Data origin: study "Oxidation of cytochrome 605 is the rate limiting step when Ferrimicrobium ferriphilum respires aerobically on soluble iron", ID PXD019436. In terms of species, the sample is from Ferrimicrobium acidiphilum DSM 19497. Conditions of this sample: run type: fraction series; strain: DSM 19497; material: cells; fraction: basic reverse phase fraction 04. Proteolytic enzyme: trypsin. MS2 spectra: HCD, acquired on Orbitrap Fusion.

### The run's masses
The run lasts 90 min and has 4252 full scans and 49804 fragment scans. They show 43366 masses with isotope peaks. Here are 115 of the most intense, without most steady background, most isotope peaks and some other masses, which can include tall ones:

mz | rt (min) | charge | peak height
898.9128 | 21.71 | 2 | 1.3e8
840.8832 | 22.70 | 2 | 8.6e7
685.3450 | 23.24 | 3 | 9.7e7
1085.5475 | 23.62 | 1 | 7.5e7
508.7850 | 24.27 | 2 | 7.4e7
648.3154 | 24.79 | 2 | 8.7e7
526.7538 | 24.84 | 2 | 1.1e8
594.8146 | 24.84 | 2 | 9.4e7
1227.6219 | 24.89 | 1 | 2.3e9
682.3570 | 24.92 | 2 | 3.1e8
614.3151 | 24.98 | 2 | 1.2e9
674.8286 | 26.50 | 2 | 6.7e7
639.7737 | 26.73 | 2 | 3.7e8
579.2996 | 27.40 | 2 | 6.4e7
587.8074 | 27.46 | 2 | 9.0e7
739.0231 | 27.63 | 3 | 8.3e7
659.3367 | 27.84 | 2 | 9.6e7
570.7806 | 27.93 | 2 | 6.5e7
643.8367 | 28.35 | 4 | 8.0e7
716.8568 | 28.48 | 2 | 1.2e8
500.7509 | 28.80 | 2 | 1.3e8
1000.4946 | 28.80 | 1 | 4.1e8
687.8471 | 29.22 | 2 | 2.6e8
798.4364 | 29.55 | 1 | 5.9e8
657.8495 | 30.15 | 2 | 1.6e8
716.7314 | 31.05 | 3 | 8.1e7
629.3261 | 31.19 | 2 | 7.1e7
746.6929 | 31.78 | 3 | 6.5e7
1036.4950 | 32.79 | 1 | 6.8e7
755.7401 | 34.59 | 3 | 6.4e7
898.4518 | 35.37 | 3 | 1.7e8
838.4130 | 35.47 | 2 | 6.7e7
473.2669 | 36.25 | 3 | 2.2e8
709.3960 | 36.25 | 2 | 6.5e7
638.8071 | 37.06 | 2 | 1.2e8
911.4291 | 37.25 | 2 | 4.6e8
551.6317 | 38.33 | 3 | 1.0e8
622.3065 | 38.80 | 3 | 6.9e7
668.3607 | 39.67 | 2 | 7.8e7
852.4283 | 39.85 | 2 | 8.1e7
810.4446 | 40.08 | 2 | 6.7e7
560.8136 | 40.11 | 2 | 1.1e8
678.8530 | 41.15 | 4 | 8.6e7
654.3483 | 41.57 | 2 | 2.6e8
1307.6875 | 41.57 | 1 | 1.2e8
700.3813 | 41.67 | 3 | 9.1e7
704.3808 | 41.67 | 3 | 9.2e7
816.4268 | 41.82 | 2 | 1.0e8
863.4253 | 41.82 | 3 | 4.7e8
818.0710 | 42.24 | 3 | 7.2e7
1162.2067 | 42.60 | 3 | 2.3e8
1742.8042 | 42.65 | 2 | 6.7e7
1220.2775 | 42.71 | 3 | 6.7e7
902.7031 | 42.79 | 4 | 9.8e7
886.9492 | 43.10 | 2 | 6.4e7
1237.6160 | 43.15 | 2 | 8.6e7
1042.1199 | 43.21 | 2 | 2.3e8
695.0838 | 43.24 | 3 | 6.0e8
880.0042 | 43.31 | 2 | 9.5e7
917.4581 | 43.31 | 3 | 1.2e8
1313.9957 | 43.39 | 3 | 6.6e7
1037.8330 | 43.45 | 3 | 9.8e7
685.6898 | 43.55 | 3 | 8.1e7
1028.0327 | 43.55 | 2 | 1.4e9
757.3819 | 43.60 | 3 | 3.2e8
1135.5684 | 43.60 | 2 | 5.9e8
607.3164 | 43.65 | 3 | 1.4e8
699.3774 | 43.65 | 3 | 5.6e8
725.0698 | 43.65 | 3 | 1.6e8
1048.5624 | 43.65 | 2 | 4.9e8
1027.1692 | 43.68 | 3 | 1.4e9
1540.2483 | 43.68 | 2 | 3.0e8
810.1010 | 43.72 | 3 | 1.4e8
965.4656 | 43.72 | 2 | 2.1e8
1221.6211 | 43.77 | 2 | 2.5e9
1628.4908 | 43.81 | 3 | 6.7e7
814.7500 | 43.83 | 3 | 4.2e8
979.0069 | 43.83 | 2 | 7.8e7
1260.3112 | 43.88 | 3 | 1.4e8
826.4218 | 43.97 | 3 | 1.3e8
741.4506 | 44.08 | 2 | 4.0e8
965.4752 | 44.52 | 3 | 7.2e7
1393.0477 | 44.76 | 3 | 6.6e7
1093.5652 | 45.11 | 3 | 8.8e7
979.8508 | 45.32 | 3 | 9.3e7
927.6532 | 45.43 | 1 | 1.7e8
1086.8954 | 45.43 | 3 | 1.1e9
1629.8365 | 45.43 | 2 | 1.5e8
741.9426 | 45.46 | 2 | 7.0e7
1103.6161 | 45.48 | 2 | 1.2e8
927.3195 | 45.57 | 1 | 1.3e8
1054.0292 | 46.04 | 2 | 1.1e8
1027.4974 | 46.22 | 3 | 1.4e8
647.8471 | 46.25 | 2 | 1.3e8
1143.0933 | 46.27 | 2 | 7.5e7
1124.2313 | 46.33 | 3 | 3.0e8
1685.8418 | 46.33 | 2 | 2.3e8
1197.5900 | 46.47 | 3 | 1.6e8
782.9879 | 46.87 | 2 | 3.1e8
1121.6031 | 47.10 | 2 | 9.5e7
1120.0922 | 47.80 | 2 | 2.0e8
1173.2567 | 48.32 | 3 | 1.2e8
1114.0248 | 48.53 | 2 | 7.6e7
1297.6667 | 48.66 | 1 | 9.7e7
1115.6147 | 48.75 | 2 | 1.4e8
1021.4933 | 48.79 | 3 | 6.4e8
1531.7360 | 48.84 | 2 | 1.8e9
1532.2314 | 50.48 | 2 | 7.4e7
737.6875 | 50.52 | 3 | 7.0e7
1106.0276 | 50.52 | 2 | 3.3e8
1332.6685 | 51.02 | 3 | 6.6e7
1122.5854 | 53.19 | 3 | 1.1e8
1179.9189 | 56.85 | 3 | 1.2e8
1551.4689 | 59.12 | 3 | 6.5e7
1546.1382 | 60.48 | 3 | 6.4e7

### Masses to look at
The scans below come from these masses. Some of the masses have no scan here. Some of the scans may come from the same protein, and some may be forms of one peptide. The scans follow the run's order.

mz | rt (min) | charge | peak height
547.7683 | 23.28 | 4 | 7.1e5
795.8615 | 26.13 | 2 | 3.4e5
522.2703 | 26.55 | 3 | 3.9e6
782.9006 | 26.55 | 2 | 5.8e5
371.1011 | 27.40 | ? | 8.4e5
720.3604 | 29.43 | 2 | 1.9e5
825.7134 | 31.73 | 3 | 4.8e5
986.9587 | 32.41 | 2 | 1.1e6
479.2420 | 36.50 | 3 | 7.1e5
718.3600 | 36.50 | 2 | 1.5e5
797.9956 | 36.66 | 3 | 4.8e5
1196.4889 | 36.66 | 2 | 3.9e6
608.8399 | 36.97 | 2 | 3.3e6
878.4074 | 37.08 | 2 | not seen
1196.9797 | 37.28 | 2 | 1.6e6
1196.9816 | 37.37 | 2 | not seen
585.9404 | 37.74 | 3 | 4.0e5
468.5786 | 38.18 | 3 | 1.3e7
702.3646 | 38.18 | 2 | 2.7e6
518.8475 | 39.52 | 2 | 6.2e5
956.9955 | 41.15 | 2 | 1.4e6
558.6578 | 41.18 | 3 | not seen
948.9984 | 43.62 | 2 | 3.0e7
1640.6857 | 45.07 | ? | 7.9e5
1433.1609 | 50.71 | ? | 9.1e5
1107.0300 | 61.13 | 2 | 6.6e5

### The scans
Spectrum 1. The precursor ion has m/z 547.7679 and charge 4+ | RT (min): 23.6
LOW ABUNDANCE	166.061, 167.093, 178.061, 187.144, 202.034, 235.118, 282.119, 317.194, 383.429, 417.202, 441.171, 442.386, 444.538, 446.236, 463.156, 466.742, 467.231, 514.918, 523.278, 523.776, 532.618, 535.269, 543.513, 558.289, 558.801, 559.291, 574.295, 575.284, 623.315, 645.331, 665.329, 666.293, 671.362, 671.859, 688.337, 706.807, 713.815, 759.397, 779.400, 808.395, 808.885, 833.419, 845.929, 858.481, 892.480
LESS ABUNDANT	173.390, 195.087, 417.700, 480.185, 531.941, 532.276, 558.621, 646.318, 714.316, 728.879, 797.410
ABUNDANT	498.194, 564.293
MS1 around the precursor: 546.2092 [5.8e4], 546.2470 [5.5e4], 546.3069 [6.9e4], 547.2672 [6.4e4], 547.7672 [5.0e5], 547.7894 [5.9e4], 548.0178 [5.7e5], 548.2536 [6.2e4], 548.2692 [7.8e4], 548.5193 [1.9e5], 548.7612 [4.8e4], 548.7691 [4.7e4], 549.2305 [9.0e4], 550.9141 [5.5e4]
Ranking: {"GHSTDPHNNRVDVLAQ[Deamidated]EAAR": 0.75, "GHSTDPHNN[Deamidated]RVDVLAQEAAR": 0.10, "GHSTDPHN[Deamidated]NRVDVLAQEAAR": 0.05}
The peaks do not settle the modification site.
Protein: ribonuclease H (rnhA, A0A0D8FYI5)
Fragment ions (first sequence):
  564.293 y(15)^3
  498.194 b(5)
  728.879 y(13)^2
  532.276 y(14)^3 isotope
  646.318 y(6)
  531.941 y(14)^3
  195.087 b(2)
  797.410 y(14)^2
  480.185 b(5)-H2O
  575.284 y(5)
  446.236 y(4)
  665.329 y(18)^3
  235.118 int. PH
  759.397 y(7)
  671.859 y(12)^2
  317.194 y(3)
  858.481 y(8)
  282.119 b(3)
  543.513 precursor-NH3^4
  441.171 int. HSTD
  514.918 b(14)^3
  845.929 y(15)^2
  167.093 a(2)

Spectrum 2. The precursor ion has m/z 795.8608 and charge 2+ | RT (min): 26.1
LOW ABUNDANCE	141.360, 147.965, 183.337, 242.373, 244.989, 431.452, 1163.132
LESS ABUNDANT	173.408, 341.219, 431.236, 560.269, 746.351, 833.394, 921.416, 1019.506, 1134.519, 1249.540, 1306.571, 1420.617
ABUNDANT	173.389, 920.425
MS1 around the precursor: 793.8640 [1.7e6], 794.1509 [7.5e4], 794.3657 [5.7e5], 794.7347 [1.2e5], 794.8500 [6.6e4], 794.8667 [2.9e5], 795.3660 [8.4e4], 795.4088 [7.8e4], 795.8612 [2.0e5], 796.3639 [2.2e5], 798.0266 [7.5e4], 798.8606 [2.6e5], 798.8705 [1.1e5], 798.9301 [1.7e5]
Ranking: {"VANGDDVSSWEGAQR": 0.99}
Protein: Putative short-chain type dehydrogenase/reductase (FEAC_14920, A0A0D8FTW6)
Fragment ions:
  920.425 y(8)
  833.394 y(7)
  1134.519 y(10)
  1019.506 y(9)
  1306.571 y(12)
  1249.540 y(11)
  431.236 y(4)
  746.351 y(6)
  560.269 y(5)
  1420.617 y(13)

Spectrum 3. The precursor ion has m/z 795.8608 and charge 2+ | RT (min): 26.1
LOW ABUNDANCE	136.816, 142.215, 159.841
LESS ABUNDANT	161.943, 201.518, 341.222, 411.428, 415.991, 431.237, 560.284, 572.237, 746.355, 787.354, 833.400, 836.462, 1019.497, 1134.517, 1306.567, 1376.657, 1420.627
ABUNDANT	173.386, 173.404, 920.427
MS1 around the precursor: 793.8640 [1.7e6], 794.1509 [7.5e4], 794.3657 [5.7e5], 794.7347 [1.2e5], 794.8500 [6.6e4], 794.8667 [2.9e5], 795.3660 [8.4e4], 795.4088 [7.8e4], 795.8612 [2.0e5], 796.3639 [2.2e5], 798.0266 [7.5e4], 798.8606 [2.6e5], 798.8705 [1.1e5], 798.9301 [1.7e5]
The same precursor as scan 2 and at about the same time. Recurring here: that scan's y(4), y(6), y(7), y(8), y(9), y(10), y(12) and y(13).
Ranking: {"VANGDDVSSWEGAQR": 0.99}
Protein: Putative short-chain type dehydrogenase/reductase (FEAC_14920, A0A0D8FTW6)
Fragment ions:
  920.427 y(8)
  1134.517 y(10)
  746.355 y(6)
  833.400 y(7)
  1306.567 y(12)
  1019.497 y(9)
  1420.627 y(13)
  431.237 y(4)
  560.284 y(5)
  787.354 precursor-NH3^2
  572.237 b(6)

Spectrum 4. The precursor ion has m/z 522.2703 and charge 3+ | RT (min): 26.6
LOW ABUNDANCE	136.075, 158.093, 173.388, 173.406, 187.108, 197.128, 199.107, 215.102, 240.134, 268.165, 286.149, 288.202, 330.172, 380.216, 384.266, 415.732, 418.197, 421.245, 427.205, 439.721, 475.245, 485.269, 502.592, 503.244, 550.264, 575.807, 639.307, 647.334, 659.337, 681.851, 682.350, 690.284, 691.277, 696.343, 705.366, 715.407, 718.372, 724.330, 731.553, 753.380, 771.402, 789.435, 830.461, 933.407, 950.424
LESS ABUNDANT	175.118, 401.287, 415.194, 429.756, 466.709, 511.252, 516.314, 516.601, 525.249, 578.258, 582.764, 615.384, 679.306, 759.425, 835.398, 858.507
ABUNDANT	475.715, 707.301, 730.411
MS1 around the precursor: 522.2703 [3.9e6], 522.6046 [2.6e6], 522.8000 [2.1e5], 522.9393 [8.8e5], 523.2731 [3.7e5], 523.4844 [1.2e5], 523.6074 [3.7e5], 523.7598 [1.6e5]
Ranking: {"REEYEKDVDLLR": 0.99}
Protein: Methylmalonyl-CoA carboxyltransferase 12S subunit (FEAC_22110, A0A0D8FUT2)
Fragment ions:
  730.411 y(6)
  707.301 b(5)
  475.715 b(7)^2
  615.384 y(5)
  516.314 y(4)
  516.601 precursor-NH3^3
  578.258 b(4)
  401.287 y(3)
  415.194 b(3)
  429.756 y(7)^2
  525.249 b(8)^2
  466.709 b(7)-H2O^2
  582.764 b(9)^2
  679.306 a(5)
  835.398 b(6)
  858.507 y(7)
  175.118 y(1)
  950.424 b(7)
  550.264 a(4)
  575.807 y(9)^2
  187.108 int. DV-CO
  136.075 imm. Y
  639.307 b(10)^2
  215.102 int. DV
  288.202 y(2)
  421.245 y(7)-NH3^2
  696.343 y(11)-NH3^2
  158.093 y(1)-NH3
  418.197 b(6)^2
  286.149 b(2)
  384.266 y(3)-NH3
  485.269 y(8)-H2O^2

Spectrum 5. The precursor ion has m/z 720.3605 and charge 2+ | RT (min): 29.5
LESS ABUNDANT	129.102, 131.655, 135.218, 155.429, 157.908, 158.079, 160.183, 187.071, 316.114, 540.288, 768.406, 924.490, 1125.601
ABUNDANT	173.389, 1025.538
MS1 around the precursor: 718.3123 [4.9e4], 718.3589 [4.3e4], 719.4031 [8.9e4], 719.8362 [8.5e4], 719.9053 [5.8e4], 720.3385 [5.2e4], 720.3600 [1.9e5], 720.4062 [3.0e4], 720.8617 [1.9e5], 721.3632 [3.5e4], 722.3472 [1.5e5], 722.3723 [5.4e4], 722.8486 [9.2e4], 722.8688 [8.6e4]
Ranking: {"DAEVTGVDIDLHR": 0.99}
Protein: Alanine dehydrogenase 1 (ald, A0A0D8FYF4)
Fragment ions:
  1025.538 y(9)
  924.490 y(8)
  316.114 b(3)
  768.406 y(6)
  187.071 b(2)
  540.288 y(4)

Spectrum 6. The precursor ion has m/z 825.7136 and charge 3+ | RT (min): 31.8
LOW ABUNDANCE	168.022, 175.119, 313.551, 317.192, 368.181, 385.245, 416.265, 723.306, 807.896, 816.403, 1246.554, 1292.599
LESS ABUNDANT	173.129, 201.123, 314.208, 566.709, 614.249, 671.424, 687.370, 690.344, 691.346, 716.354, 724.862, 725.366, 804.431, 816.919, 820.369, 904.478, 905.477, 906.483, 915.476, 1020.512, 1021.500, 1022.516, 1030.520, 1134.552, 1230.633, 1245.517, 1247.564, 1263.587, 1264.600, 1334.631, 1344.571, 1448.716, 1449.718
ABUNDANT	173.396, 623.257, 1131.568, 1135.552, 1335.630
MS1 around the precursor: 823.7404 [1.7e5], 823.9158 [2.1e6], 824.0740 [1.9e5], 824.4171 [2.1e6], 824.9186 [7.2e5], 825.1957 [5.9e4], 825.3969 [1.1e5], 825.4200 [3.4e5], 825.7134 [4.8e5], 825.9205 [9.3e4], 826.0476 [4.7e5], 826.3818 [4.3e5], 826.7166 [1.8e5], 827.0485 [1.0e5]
Ranking: {"M[Oxidation]HASVSGC[Carbamidomethyl]GDNLVTDDEAAIVAAR": 0.90}
Protein: Methylmalonyl-CoA carboxyltransferase 12S subunit (FEAC_22110, A0A0D8FUT2)
Fragment ions:
  1131.568 y(11)
  623.257 b(12)^2
  1230.633 y(12)
  314.208 int. LVT
  1030.520 y(10)
  1245.517 b(12)
  671.424 y(7)
  566.709 b(11)^2
  1344.571 b(13)
  915.476 y(9)
  614.249 b(12)-H2O^2
  317.192 y(3)
  723.306 b(14)^2
  416.265 y(4)
  175.119 y(1)

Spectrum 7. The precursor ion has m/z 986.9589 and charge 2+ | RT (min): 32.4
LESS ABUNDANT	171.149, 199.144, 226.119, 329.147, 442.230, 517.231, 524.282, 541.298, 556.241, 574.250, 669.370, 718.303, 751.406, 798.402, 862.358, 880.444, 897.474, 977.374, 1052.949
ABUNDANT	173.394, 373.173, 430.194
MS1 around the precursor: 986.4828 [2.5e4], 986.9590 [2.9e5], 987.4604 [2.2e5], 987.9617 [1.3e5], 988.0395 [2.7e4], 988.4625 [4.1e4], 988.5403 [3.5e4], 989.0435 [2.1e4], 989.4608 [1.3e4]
Ranking: {"VVVNDLGAEVDGSGSGSGPAGE": 0.90}
Protein: Putative short-chain type dehydrogenase/reductase (FEAC_14920, A0A0D8FTW6)
Fragment ions:
  373.173 y(4)
  430.194 y(5)
  574.250 y(7)
  897.474 b(9)
  199.144 b(2)
  517.231 y(6)
  329.147 int. VND
  718.303 y(9)
  977.374 y(12)
  862.358 y(11)
  880.444 b(9)-NH3
  751.406 b(8)-NH3
  442.230 int. VNDL
  226.119 int. GPA
  556.241 y(7)-H2O
  171.149 a(2)

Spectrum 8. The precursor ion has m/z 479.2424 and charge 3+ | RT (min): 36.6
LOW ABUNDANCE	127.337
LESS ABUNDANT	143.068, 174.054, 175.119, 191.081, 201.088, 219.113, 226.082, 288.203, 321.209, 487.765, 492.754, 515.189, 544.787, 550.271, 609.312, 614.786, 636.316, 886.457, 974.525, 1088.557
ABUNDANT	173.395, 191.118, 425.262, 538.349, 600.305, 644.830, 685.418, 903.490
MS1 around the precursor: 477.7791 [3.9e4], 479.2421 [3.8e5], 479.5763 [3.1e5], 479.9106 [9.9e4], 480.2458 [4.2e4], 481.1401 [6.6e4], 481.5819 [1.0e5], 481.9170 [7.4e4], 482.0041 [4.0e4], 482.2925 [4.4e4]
Ranking: {"FAENAW[Dioxidation]FIHLR": 0.90}
Protein: Tyrosine phenol-lyase (tpl, A0A0D8FQH8)
Fragment ions:
  425.262 y(3)
  191.118 a(2)
  685.418 y(5)
  644.830 y(10)^2
  600.305 y(9)-H2O^2
  538.349 y(4)
  903.490 y(6)
  219.113 b(2)
  974.525 y(7)
  544.787 y(8)^2
  288.203 y(2)
  550.271 int. AW[Dioxidation]FI
  1088.557 y(8)
  175.119 y(1)
  609.312 y(9)^2
  636.316 y(10)-NH3^2
  886.457 y(6)-NH3
  487.765 y(7)^2
  201.088 int. AE

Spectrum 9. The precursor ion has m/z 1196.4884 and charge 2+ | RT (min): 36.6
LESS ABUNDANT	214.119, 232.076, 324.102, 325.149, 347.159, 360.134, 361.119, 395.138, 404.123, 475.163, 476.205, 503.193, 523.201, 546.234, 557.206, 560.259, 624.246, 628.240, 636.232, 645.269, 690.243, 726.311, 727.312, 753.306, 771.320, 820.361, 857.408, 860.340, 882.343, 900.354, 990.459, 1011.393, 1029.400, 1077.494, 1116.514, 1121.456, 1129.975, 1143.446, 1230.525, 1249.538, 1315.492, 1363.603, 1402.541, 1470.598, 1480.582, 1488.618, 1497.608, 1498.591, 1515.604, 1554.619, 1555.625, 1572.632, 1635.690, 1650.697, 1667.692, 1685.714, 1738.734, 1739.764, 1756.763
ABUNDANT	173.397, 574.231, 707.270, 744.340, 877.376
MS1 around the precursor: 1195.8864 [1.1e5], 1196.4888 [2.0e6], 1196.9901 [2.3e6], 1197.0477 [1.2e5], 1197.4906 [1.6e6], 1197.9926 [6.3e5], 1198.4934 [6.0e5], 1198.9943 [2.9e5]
Ranking: {"YC[Carbamidomethyl]AQTFEENGDSLGIAC[Carbamidomethyl]ENVD": 0.99}
Protein: Uncharacterized protein (FEAC_20400, A0A0D8FSB6)
Fragment ions:
  877.376 y(8)
  707.270 y(6)
  636.232 y(5)
  1685.714 b(15)
  404.123 int. C[Carbamidomethyl]EN
  1315.492 b(11)
  503.193 int. C[Carbamidomethyl]ENV
  1497.608 b(13)-H2O
  1029.400 b(8)
  324.102 b(2)
  900.354 b(7)
  475.163 int. AC[Carbamidomethyl]EN
  1667.692 b(15)-H2O
  690.243 y(6)-NH3
  523.201 b(4)
  214.119 int. NV
  624.246 b(5)
  1143.446 b(9)
  771.320 b(6)
  232.076 int. C[Carbamidomethyl]A
  1515.604 b(13)
  1498.591 b(13)-NH3
  1363.603 y(13)
  1249.538 y(12)
  1077.494 y(10)
  1402.541 b(12)
  882.343 b(7)-H2O
  990.459 y(9)
  360.134 int. C[Carbamidomethyl]AQ
  1756.763 b(16)
  1555.625 b(14)-NH3
  1011.393 b(8)-H2O
  1572.632 b(14)
  753.306 b(6)-H2O
  361.119 int. AC[Carbamidomethyl]E
  1554.619 b(14)-H2O
  476.205 y(4)
  1738.734 b(16)-H2O
  395.138 b(3)
  820.361 y(7)
  860.340 y(8)-NH3
  347.159 y(3)

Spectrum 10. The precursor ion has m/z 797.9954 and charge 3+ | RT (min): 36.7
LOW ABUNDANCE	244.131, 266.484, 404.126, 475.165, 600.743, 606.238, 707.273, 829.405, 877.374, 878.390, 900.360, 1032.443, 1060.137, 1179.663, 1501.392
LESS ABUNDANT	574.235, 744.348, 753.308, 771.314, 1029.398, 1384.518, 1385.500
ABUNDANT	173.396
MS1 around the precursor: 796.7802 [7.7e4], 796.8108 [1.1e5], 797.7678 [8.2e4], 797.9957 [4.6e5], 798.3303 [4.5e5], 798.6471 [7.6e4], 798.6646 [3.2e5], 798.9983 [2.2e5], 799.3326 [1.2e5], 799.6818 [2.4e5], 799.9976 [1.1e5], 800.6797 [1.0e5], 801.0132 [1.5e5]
Same neutral mass as scan 9, in a different charge state and at about the same time. The peaks in common include that scan's b(6), b(7), b(8), y(6) and y(8).
Ranking: {"YC[Carbamidomethyl]AQTFEENGDSLGIAC[Carbamidomethyl]ENVD": 0.90}
Protein: Uncharacterized protein (FEAC_20400, A0A0D8FSB6)
Fragment ions:
  1384.518 b(12)-H2O
  771.314 b(6)
  1029.398 b(8)
  753.308 b(6)-H2O
  1385.500 b(12)-NH3
  475.165 int. AC[Carbamidomethyl]EN
  877.374 y(8)
  900.360 b(7)
  707.273 y(6)
  606.238 b(5)-H2O
  404.126 int. C[Carbamidomethyl]EN

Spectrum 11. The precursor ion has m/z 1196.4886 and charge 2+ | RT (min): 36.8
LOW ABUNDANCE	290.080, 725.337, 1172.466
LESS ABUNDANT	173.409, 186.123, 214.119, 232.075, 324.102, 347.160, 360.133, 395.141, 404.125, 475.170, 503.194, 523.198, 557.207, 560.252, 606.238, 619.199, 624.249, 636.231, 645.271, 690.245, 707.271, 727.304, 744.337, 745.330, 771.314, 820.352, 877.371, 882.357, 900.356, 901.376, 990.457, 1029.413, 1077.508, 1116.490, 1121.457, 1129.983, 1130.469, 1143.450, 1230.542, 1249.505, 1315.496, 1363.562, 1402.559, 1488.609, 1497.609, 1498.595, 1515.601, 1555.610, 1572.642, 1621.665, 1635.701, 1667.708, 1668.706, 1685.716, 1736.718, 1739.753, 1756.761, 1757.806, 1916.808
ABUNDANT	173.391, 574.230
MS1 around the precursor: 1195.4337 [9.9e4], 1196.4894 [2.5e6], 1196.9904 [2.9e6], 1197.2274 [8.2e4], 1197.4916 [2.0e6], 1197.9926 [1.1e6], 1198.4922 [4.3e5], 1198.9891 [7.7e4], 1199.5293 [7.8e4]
Same precursor as scan 9 and at about the same time. Recurring here: scan 9's b(16), y(3), y(5), y(6), y(7), y(8), y(9) and y(10).
Ranking: {"YC[Carbamidomethyl]AQTFEENGDSLGIAC[Carbamidomethyl]ENVD": 0.99}
Protein: Uncharacterized protein (FEAC_20400, A0A0D8FSB6)
Fragment ions:
  1685.716 b(15)
  877.371 y(8)
  503.194 int. C[Carbamidomethyl]ENV
  404.125 int. C[Carbamidomethyl]EN
  636.231 y(5)
  707.271 y(6)
  771.314 b(6)
  900.356 b(7)
  1498.595 b(13)-NH3
  690.245 y(6)-NH3
  523.198 b(4)
  1668.706 b(15)-NH3
  1667.708 b(15)-H2O
  882.357 b(7)-H2O
  324.102 b(2)
  1315.496 b(11)
  1756.761 b(16)
  624.249 b(5)
  1515.601 b(13)
  214.119 int. NV
  990.457 y(9)
  1572.642 b(14)
  1143.450 b(9)
  395.141 b(3)
  360.133 int. C[Carbamidomethyl]AQ
  1497.609 b(13)-H2O
  820.352 y(7)
  1363.562 y(13)
  1029.413 b(8)
  186.123 int. NV-CO
  1916.808 b(17)
  232.075 int. C[Carbamidomethyl]A
  606.238 b(5)-H2O
  1555.610 b(14)-NH3
  1739.753 b(16)-NH3
  347.160 y(3)
  619.199 y(5)-NH3
  1077.508 y(10)
  1621.665 y(15)
  290.080 int. C[Carbamidomethyl]E

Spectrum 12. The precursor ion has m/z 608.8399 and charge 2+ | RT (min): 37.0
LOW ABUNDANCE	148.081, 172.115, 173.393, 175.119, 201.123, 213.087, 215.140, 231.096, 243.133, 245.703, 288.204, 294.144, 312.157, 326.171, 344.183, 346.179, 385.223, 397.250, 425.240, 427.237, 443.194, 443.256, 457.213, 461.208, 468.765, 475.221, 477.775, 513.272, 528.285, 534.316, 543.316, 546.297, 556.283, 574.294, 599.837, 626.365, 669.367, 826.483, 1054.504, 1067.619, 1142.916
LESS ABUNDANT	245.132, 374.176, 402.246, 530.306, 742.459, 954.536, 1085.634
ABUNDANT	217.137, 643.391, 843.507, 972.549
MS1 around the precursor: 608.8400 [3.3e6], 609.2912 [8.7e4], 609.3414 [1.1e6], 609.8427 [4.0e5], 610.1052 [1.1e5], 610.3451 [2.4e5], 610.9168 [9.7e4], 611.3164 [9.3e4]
Ranking: {"MLETVLQNLR": 0.99}
Protein: Tryptophan synthase alpha chain (trpA, A0A0D8FRM7)
Fragment ions:
  972.549 y(8)
  643.391 y(5)
  217.137 a(2)
  843.507 y(7)
  245.132 b(2)
  742.459 y(6)
  530.306 y(4)
  1085.634 y(9)
  374.176 b(3)
  402.246 y(3)
  954.536 y(8)-H2O
  457.213 b(4)-H2O
  556.283 b(5)-H2O
  475.221 b(4)
  599.837 precursor-H2O^2
  243.133 int. LE
  175.119 y(1)
  574.294 b(5)
  288.204 y(2)
  326.171 int. LET-H2O
  546.297 a(5)
  626.365 y(5)-NH3
  215.140 int. LE-CO
  477.775 y(8)-H2O^2
  534.316 y(9)-H2O^2
  213.087 int. ET-H2O
  385.223 y(3)-NH3
  344.183 int. LET
  1067.619 y(9)-H2O
  826.483 y(7)-NH3
  543.316 y(9)^2
  231.096 int. ET
  346.179 a(3)
  669.367 b(6)-H2O
  201.123 int. TV

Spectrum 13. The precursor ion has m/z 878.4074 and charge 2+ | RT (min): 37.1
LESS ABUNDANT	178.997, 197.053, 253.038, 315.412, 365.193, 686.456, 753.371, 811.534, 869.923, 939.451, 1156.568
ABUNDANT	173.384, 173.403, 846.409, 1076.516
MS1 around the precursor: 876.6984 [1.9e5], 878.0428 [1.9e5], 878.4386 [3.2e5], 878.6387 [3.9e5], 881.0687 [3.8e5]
Ranking: {"GTFNM[Oxidation]IHWAASYWR": 0.60}
Protein: Putative short-chain type dehydrogenase/reductase (FEAC_14920, A0A0D8FTW6), if the peptide is right
Fragment ions:
  846.409 precursor-CH4SO^2
  1076.516 y(8)
  753.371 y(6)
  939.451 y(7)

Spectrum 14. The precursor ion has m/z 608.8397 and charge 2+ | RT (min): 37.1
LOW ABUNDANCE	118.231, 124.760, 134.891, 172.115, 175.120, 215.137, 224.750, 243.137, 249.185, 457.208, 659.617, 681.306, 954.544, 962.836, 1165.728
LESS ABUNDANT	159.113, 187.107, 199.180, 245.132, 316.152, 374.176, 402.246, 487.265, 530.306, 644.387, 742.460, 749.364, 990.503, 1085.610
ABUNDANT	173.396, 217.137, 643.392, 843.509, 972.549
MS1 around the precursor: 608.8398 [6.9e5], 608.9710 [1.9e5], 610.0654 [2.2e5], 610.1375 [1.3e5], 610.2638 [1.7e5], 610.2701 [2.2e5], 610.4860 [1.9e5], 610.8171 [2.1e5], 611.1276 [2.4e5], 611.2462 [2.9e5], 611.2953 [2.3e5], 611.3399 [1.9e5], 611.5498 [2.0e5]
Same precursor as scan 12 and at about the same time. Shared peaks include that scan's b(3), y(1), y(3), y(4), y(5), y(6), y(7) and y(8).
Ranking: {"MLETVLQNLR": 0.99}
Protein: Tryptophan synthase alpha chain (trpA, A0A0D8FRM7)
Fragment ions:
  972.549 y(8)
  643.392 y(5)
  217.137 a(2)
  843.509 y(7)
  245.132 b(2)
  530.306 y(4)
  742.460 y(6)
  402.246 y(3)
  374.176 b(3)
  457.208 b(4)-H2O
  954.544 y(8)-H2O
  243.137 int. LE
  175.120 y(1)

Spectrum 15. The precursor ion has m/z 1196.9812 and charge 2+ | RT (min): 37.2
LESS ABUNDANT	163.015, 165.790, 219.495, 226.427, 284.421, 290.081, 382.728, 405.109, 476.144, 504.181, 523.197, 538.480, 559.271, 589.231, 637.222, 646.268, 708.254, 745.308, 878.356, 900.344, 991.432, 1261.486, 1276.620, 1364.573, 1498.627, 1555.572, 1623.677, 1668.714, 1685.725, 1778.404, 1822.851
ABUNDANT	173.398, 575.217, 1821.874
Relative to scan 10, the neutral mass is about 0.98 Da heavier. Recurring here: that scan's b(7). Moved by the same mass: scan 10's y(6) to 708.254, y(8) to 878.356.
Ranking: {"YC[Carbamidomethyl]AQTFEENGDSLGIAC[Carbamidomethyl]EN[Deamidated]VD": 0.85}
Protein: Uncharacterized protein (FEAC_20400, A0A0D8FSB6)
Fragment ions:
  878.356 y(8)
  637.222 y(5)
  405.109 int. C[Carbamidomethyl]EN[Deamidated]
  476.144 int. AC[Carbamidomethyl]EN[Deamidated]
  708.254 y(6)
  523.197 b(4)
  991.432 y(9)
  1668.714 b(15)-NH3
  1685.725 b(15)
  1364.573 y(13)
  900.344 b(7)
  1555.572 b(14)-NH3
  504.181 int. C[Carbamidomethyl]EN[Deamidated]V

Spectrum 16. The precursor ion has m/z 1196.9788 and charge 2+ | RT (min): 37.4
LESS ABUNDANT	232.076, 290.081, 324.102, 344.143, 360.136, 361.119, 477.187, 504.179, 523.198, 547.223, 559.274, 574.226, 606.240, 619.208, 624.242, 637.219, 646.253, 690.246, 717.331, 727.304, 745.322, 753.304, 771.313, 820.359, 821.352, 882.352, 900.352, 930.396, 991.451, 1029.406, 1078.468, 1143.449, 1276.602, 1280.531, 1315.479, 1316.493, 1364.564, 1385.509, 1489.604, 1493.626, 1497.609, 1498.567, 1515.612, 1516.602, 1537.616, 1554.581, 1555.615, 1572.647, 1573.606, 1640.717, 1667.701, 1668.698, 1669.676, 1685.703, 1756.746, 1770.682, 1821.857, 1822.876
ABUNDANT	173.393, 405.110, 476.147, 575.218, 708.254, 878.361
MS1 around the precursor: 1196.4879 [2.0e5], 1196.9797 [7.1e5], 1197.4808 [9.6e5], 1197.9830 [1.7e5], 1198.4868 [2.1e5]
The same precursor as scan 15 and at about the same time. Recurring here: scan 15's b(4), b(7), b(15), y(5), y(6), y(8), y(9) and y(13).
Ranking: {"YC[Carbamidomethyl]AQTFEENGDSLGIAC[Carbamidomethyl]EN[Deamidated]VD": 0.95}
Protein: Uncharacterized protein (FEAC_20400, A0A0D8FSB6)
Fragment ions:
  476.147 int. AC[Carbamidomethyl]EN[Deamidated]
  405.110 int. C[Carbamidomethyl]EN[Deamidated]
  878.361 y(8)
  708.254 y(6)
  1685.703 b(15)
  637.219 y(5)
  1668.698 b(15)-NH3
  504.179 int. C[Carbamidomethyl]EN[Deamidated]V
  232.076 int. C[Carbamidomethyl]A
  1029.406 b(8)
  1667.701 b(15)-H2O
  1497.609 b(13)-H2O
  523.198 b(4)
  1498.567 b(13)-NH3
  624.242 b(5)
  1143.449 b(9)
  1572.647 b(14)
  1316.493 b(11) isotope
  753.304 b(6)-H2O
  771.313 b(6)
  361.119 int. AC[Carbamidomethyl]E
  1364.564 y(13)
  882.352 b(7)-H2O
  1315.479 b(11)
  324.102 b(2)
  991.451 y(9)
  606.240 b(5)-H2O
  900.352 b(7)
  1756.746 b(16)
  1555.615 b(14)-NH3
  477.187 y(4)
  1515.612 b(13)
  290.081 int. C[Carbamidomethyl]E
  1078.468 y(10)
  1385.509 b(12)-NH3
  619.208 y(5)-H2O
  690.246 y(6)-H2O
  360.136 int. C[Carbamidomethyl]AQ
  1493.626 y(14)
  344.143 int. EN[Deamidated]V

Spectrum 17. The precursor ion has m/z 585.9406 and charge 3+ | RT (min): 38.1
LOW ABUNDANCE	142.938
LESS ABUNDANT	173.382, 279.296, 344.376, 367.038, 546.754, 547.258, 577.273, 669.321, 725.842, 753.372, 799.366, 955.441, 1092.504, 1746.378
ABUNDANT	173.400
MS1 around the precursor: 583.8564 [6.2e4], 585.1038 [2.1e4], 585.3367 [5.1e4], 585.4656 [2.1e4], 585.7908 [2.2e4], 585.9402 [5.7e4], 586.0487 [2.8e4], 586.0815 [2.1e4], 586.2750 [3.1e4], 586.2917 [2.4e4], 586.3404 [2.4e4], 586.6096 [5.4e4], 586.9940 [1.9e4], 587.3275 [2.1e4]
Ranking: {"GTFNMIHW[Oxidation]AASYWR": 0.80}
Protein: Putative short-chain type dehydrogenase/reductase (FEAC_14920, A0A0D8FTW6), if the peptide is right
Fragment ions:
  799.366 y(12)^2
  725.842 y(11)^2
  753.372 y(6)
  955.441 y(7)
  1092.504 y(8)
  547.258 y(8)^2 isotope
  546.754 y(8)^2

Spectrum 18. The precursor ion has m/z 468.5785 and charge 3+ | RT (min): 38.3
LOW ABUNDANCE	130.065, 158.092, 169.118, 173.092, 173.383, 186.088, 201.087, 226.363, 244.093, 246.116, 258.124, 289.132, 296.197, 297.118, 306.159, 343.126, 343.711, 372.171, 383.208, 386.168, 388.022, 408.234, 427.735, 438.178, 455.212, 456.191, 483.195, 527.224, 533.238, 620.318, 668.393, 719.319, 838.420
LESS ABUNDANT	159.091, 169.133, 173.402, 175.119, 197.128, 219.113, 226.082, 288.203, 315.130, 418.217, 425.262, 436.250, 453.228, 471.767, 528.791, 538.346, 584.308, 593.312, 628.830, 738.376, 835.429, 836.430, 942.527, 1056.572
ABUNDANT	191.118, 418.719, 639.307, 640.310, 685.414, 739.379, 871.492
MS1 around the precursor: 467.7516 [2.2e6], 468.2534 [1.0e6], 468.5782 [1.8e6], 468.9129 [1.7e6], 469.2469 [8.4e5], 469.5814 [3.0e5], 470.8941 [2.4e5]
Compared with scan 8, this peptide measures about 31.99 Da lighter. Shared peaks include that scan's b(2), y(1), y(2), y(3), y(4) and y(5). Moved by the same mass, divided by the ion's charge: that scan's y(6) to 871.492, y(7) to 942.527, y(7)^2 to 471.767, y(8) to 1056.572, y(8)^2 to 528.791.
Ranking: {"FAENAWFIHLR": 0.99}
Protein: Tyrosine phenol-lyase (tpl, A0A0D8FQH8)
Fragment ions:
  685.414 y(5)
  871.492 y(6)
  191.118 a(2)
  538.346 y(4)
  425.262 y(3)
  219.113 b(2)
  159.091 imm. W
  942.527 y(7)
  315.130 int. AEN
  584.308 y(9)-H2O^2
  628.830 y(10)^2
  175.119 y(1)
  528.791 y(8)^2
  288.203 y(2)
  436.250 y(6)^2
  1056.572 y(8)
  593.312 y(9)^2
  471.767 y(7)^2
  226.082 int. EN-H2O
  297.118 int. AEN-H2O
  386.168 int. AENA
  620.318 y(10)-NH3^2
  244.093 int. EN
  158.092 y(1)-NH3
  201.087 int. AE
  533.238 b(5)
  427.735 y(6)-NH3^2
  173.092 int. AE-CO
  668.393 y(5)-NH3
  719.319 b(6)
  186.088 int. NA
  258.124 int. AW
  408.234 y(3)-NH3

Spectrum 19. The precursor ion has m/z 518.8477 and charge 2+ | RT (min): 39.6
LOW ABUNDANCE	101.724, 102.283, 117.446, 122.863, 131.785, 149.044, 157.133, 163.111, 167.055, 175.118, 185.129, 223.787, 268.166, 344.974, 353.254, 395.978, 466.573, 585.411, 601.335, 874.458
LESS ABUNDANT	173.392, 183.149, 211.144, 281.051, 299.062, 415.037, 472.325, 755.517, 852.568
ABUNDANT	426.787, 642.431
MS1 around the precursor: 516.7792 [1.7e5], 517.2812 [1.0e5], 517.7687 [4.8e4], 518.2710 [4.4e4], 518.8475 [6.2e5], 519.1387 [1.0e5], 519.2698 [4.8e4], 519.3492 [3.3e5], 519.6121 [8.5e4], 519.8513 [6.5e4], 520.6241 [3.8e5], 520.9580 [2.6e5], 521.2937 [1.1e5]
Ranking: {"LAPIGIAILR": 0.99}
Protein: Isoprenylcysteine carboxyl methyltransferase (ICMT) family protein (FEAC_13470, A0A0D8FU98)
Fragment ions:
  642.431 y(6)
  426.787 y(8)^2
  183.149 int. PI-CO
  852.568 y(8)
  755.517 y(7)
  472.325 y(4)
  211.144 int. PI
  157.133 a(2)
  268.166 int. PIG
  185.129 b(2)
  585.411 y(5)
  175.118 y(1)

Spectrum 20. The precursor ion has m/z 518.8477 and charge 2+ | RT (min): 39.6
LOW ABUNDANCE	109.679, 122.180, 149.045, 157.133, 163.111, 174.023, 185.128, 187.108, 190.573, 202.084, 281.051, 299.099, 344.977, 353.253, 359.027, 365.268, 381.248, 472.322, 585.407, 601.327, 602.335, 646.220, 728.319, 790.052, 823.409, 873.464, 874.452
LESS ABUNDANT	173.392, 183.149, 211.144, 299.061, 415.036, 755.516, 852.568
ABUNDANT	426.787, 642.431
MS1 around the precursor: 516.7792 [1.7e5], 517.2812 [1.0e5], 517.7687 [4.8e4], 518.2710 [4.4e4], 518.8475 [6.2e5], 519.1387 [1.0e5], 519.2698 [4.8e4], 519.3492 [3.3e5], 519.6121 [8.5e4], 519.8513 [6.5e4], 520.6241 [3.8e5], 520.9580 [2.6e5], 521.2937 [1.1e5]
The same precursor as scan 19 and at about the same time. Shared peaks include that scan's b(2), y(4), y(5), y(6), y(7), y(8) and y(8)^2.
Ranking: {"LAPIGIAILR": 0.99}
Protein: Isoprenylcysteine carboxyl methyltransferase (ICMT) family protein (FEAC_13470, A0A0D8FU98)
Fragment ions:
  426.787 y(8)^2
  642.431 y(6)
  852.568 y(8)
  183.149 int. PI-CO
  755.516 y(7)
  211.144 int. PI
  472.322 y(4)
  157.133 a(2)
  185.128 b(2)
  585.407 y(5)
  381.248 int. PIGI

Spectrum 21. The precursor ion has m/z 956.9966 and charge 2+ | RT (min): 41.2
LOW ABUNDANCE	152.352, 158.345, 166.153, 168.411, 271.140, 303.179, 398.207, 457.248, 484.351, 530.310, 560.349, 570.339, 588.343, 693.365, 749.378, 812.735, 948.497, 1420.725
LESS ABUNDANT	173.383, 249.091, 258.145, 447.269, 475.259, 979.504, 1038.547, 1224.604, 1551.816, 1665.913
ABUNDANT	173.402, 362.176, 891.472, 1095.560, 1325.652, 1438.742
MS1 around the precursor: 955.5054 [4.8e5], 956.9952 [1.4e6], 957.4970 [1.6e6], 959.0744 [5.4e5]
Ranking: {"TM[Oxidation]LILTEGFPTYGGLAGR": 0.99}
Protein: Tyrosine phenol-lyase (tpl, A0A0D8FQH8)
Fragment ions:
  891.472 y(9)
  1325.652 y(13)
  1095.560 y(11)
  1438.742 y(14)
  362.176 b(3)
  1224.604 y(12)
  475.259 b(4)
  249.091 b(2)
  1551.816 y(15)
  1038.547 y(10)
  588.343 b(5)
  693.365 y(7)
  948.497 precursor-NH3^2
  1420.725 y(14)-H2O
  560.349 a(5)
  530.310 y(6)
  570.339 b(5)-H2O
  303.179 y(3)
  457.248 b(4)-H2O

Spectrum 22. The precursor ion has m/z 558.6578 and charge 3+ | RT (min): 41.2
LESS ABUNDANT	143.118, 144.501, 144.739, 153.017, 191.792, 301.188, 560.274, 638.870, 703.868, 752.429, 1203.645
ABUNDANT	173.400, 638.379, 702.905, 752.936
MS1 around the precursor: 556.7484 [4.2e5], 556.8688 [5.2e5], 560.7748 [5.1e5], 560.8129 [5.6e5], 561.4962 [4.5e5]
Ranking: {"GIVELLNLHGVDLPGK": 0.90}
Protein: Bifunctional protein FolD (folD, A0A0D8FVW3)
Fragment ions:
  638.379 y(12)^2
  702.905 y(13)^2
  752.936 y(14)^2 isotope
  143.118 a(2)
  752.429 y(14)^2
  301.188 y(3)

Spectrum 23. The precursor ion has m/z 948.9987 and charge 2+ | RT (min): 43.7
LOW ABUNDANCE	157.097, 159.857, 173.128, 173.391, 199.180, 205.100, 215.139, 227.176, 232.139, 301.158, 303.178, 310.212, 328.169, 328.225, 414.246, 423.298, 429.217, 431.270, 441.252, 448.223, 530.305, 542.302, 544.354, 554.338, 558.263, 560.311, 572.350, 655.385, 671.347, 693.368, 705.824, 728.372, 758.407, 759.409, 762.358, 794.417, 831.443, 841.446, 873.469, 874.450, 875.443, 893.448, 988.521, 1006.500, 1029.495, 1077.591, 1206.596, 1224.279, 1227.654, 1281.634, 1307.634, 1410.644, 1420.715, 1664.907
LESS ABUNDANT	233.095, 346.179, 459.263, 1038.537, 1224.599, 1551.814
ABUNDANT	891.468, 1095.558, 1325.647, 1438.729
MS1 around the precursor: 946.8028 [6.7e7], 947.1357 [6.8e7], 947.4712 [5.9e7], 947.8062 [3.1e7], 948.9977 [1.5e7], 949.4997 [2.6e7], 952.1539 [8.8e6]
Against scan 21, the neutral mass is about 16.00 Da lighter. The peaks in common include scan 21's y(7), y(9), y(10), y(11), y(12), y(13), y(14) and y(15). Moved by the same mass: scan 21's b(2) to 233.095, b(3) to 346.179, b(4) to 459.263, b(5) to 572.350.
Ranking: {"TMLILTEGFPTYGGLAGR": 0.99}
Protein: Tyrosine phenol-lyase (tpl, A0A0D8FQH8)
Fragment ions:
  891.468 y(9)
  1325.647 y(13)
  1095.558 y(11)
  1438.729 y(14)
  1224.599 y(12)
  346.179 b(3)
  233.095 b(2)
  1038.537 y(10)
  459.263 b(4)
  1551.814 y(15)
  205.100 a(2)
  530.305 y(6)
  1420.715 y(14)-H2O
  693.368 y(7)
  431.270 a(4)
  328.169 b(3)-H2O
  227.176 int. LI
  1664.907 y(16)
  572.350 b(5)
  441.252 b(4)-H2O
  655.385 b(6)-H2O
  1206.596 y(12)-H2O
  841.446 b(8)-H2O
  794.417 y(8)
  199.180 int. LI-CO
  328.225 int. ILT
  554.338 b(5)-H2O
  310.212 int. ILT-H2O
  303.178 y(3)
  1307.634 y(13)-H2O
  232.139 y(2)
  215.139 int. LT
  544.354 a(5)
  988.521 b(9)-H2O

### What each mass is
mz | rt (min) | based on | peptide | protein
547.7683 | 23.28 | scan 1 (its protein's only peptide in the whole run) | GHSTDPHNNRVDVLAQ[Deamidated]EAAR (site uncertain) | rnhA (rests on one peptide)
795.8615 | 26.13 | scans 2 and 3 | VANGDDVSSWEGAQR | Putative short-chain type dehydrogenase/reductase (A0A0D8FTW6)
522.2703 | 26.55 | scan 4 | REEYEKDVDLLR | Methylmalonyl-CoA carboxyltransferase 12S subunit (A0A0D8FUT2)
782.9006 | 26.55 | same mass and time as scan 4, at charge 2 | REEYEKDVDLLR | Methylmalonyl-CoA carboxyltransferase 12S subunit (A0A0D8FUT2)
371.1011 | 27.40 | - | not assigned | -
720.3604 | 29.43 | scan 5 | DAEVTGVDIDLHR | ald
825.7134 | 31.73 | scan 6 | M[Oxidation]HASVSGC[Carbamidomethyl]GDNLVTDDEAAIVAAR | Methylmalonyl-CoA carboxyltransferase 12S subunit (A0A0D8FUT2)
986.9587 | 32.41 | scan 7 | VVVNDLGAEVDGSGSGSGPAGE | Putative short-chain type dehydrogenase/reductase (A0A0D8FTW6)
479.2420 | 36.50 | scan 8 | FAENAW[Dioxidation]FIHLR | tpl
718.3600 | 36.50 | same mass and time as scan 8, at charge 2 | FAENAW[Dioxidation]FIHLR | tpl
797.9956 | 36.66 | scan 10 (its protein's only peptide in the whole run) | YC[Carbamidomethyl]AQTFEENGDSLGIAC[Carbamidomethyl]ENVD | Uncharacterized protein (A0A0D8FSB6) (rests on one peptide)
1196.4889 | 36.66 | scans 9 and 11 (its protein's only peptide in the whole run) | YC[Carbamidomethyl]AQTFEENGDSLGIAC[Carbamidomethyl]ENVD | Uncharacterized protein (A0A0D8FSB6) (rests on one peptide)
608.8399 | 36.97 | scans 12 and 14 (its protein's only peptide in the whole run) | MLETVLQNLR | trpA (rests on one peptide)
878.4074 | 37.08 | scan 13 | GTFNM[Oxidation]IHWAASYWR (uncertain) | Putative short-chain type dehydrogenase/reductase (A0A0D8FTW6), if the peptide is right
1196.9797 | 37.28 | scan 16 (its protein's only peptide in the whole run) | YC[Carbamidomethyl]AQTFEENGDSLGIAC[Carbamidomethyl]EN[Deamidated]VD | Uncharacterized protein (A0A0D8FSB6) (rests on one peptide)
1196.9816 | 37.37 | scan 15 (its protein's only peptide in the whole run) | YC[Carbamidomethyl]AQTFEENGDSLGIAC[Carbamidomethyl]EN[Deamidated]VD | Uncharacterized protein (A0A0D8FSB6) (rests on one peptide)
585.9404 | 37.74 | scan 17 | GTFNMIHW[Oxidation]AASYWR (uncertain) | Putative short-chain type dehydrogenase/reductase (A0A0D8FTW6), if the peptide is right
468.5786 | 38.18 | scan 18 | FAENAWFIHLR | tpl
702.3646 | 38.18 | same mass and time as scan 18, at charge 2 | FAENAWFIHLR | tpl
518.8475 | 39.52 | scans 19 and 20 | LAPIGIAILR | Isoprenylcysteine carboxyl methyltransferase (ICMT) family protein (A0A0D8FU98)
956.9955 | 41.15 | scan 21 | TM[Oxidation]LILTEGFPTYGGLAGR | tpl
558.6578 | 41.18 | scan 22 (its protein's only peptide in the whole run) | GIVELLNLHGVDLPGK | folD (rests on one peptide)
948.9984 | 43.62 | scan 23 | TMLILTEGFPTYGGLAGR | tpl
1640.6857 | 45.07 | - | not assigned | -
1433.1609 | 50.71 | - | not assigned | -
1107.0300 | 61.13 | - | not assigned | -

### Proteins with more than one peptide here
- Scans 2, 3 and 7: 2 peptides of Putative short-chain type dehydrogenase/reductase (FEAC_14920, A0A0D8FTW6). These scans cover residues 34-55 and 68-82 of its 304 residues. Scans 13 and 17 may belong here too.
- Scans 4 and 6: 2 peptides of Methylmalonyl-CoA carboxyltransferase 12S subunit (FEAC_22110, A0A0D8FUT2). These scans cover residues 209-232 and 451-462 of its 506 residues.
- Scans 8, 18, 21 and 23: 2 peptides of Tyrosine phenol-lyase (tpl, A0A0D8FQH8). These scans cover residues 219-229 and 281-298 of its 459 residues.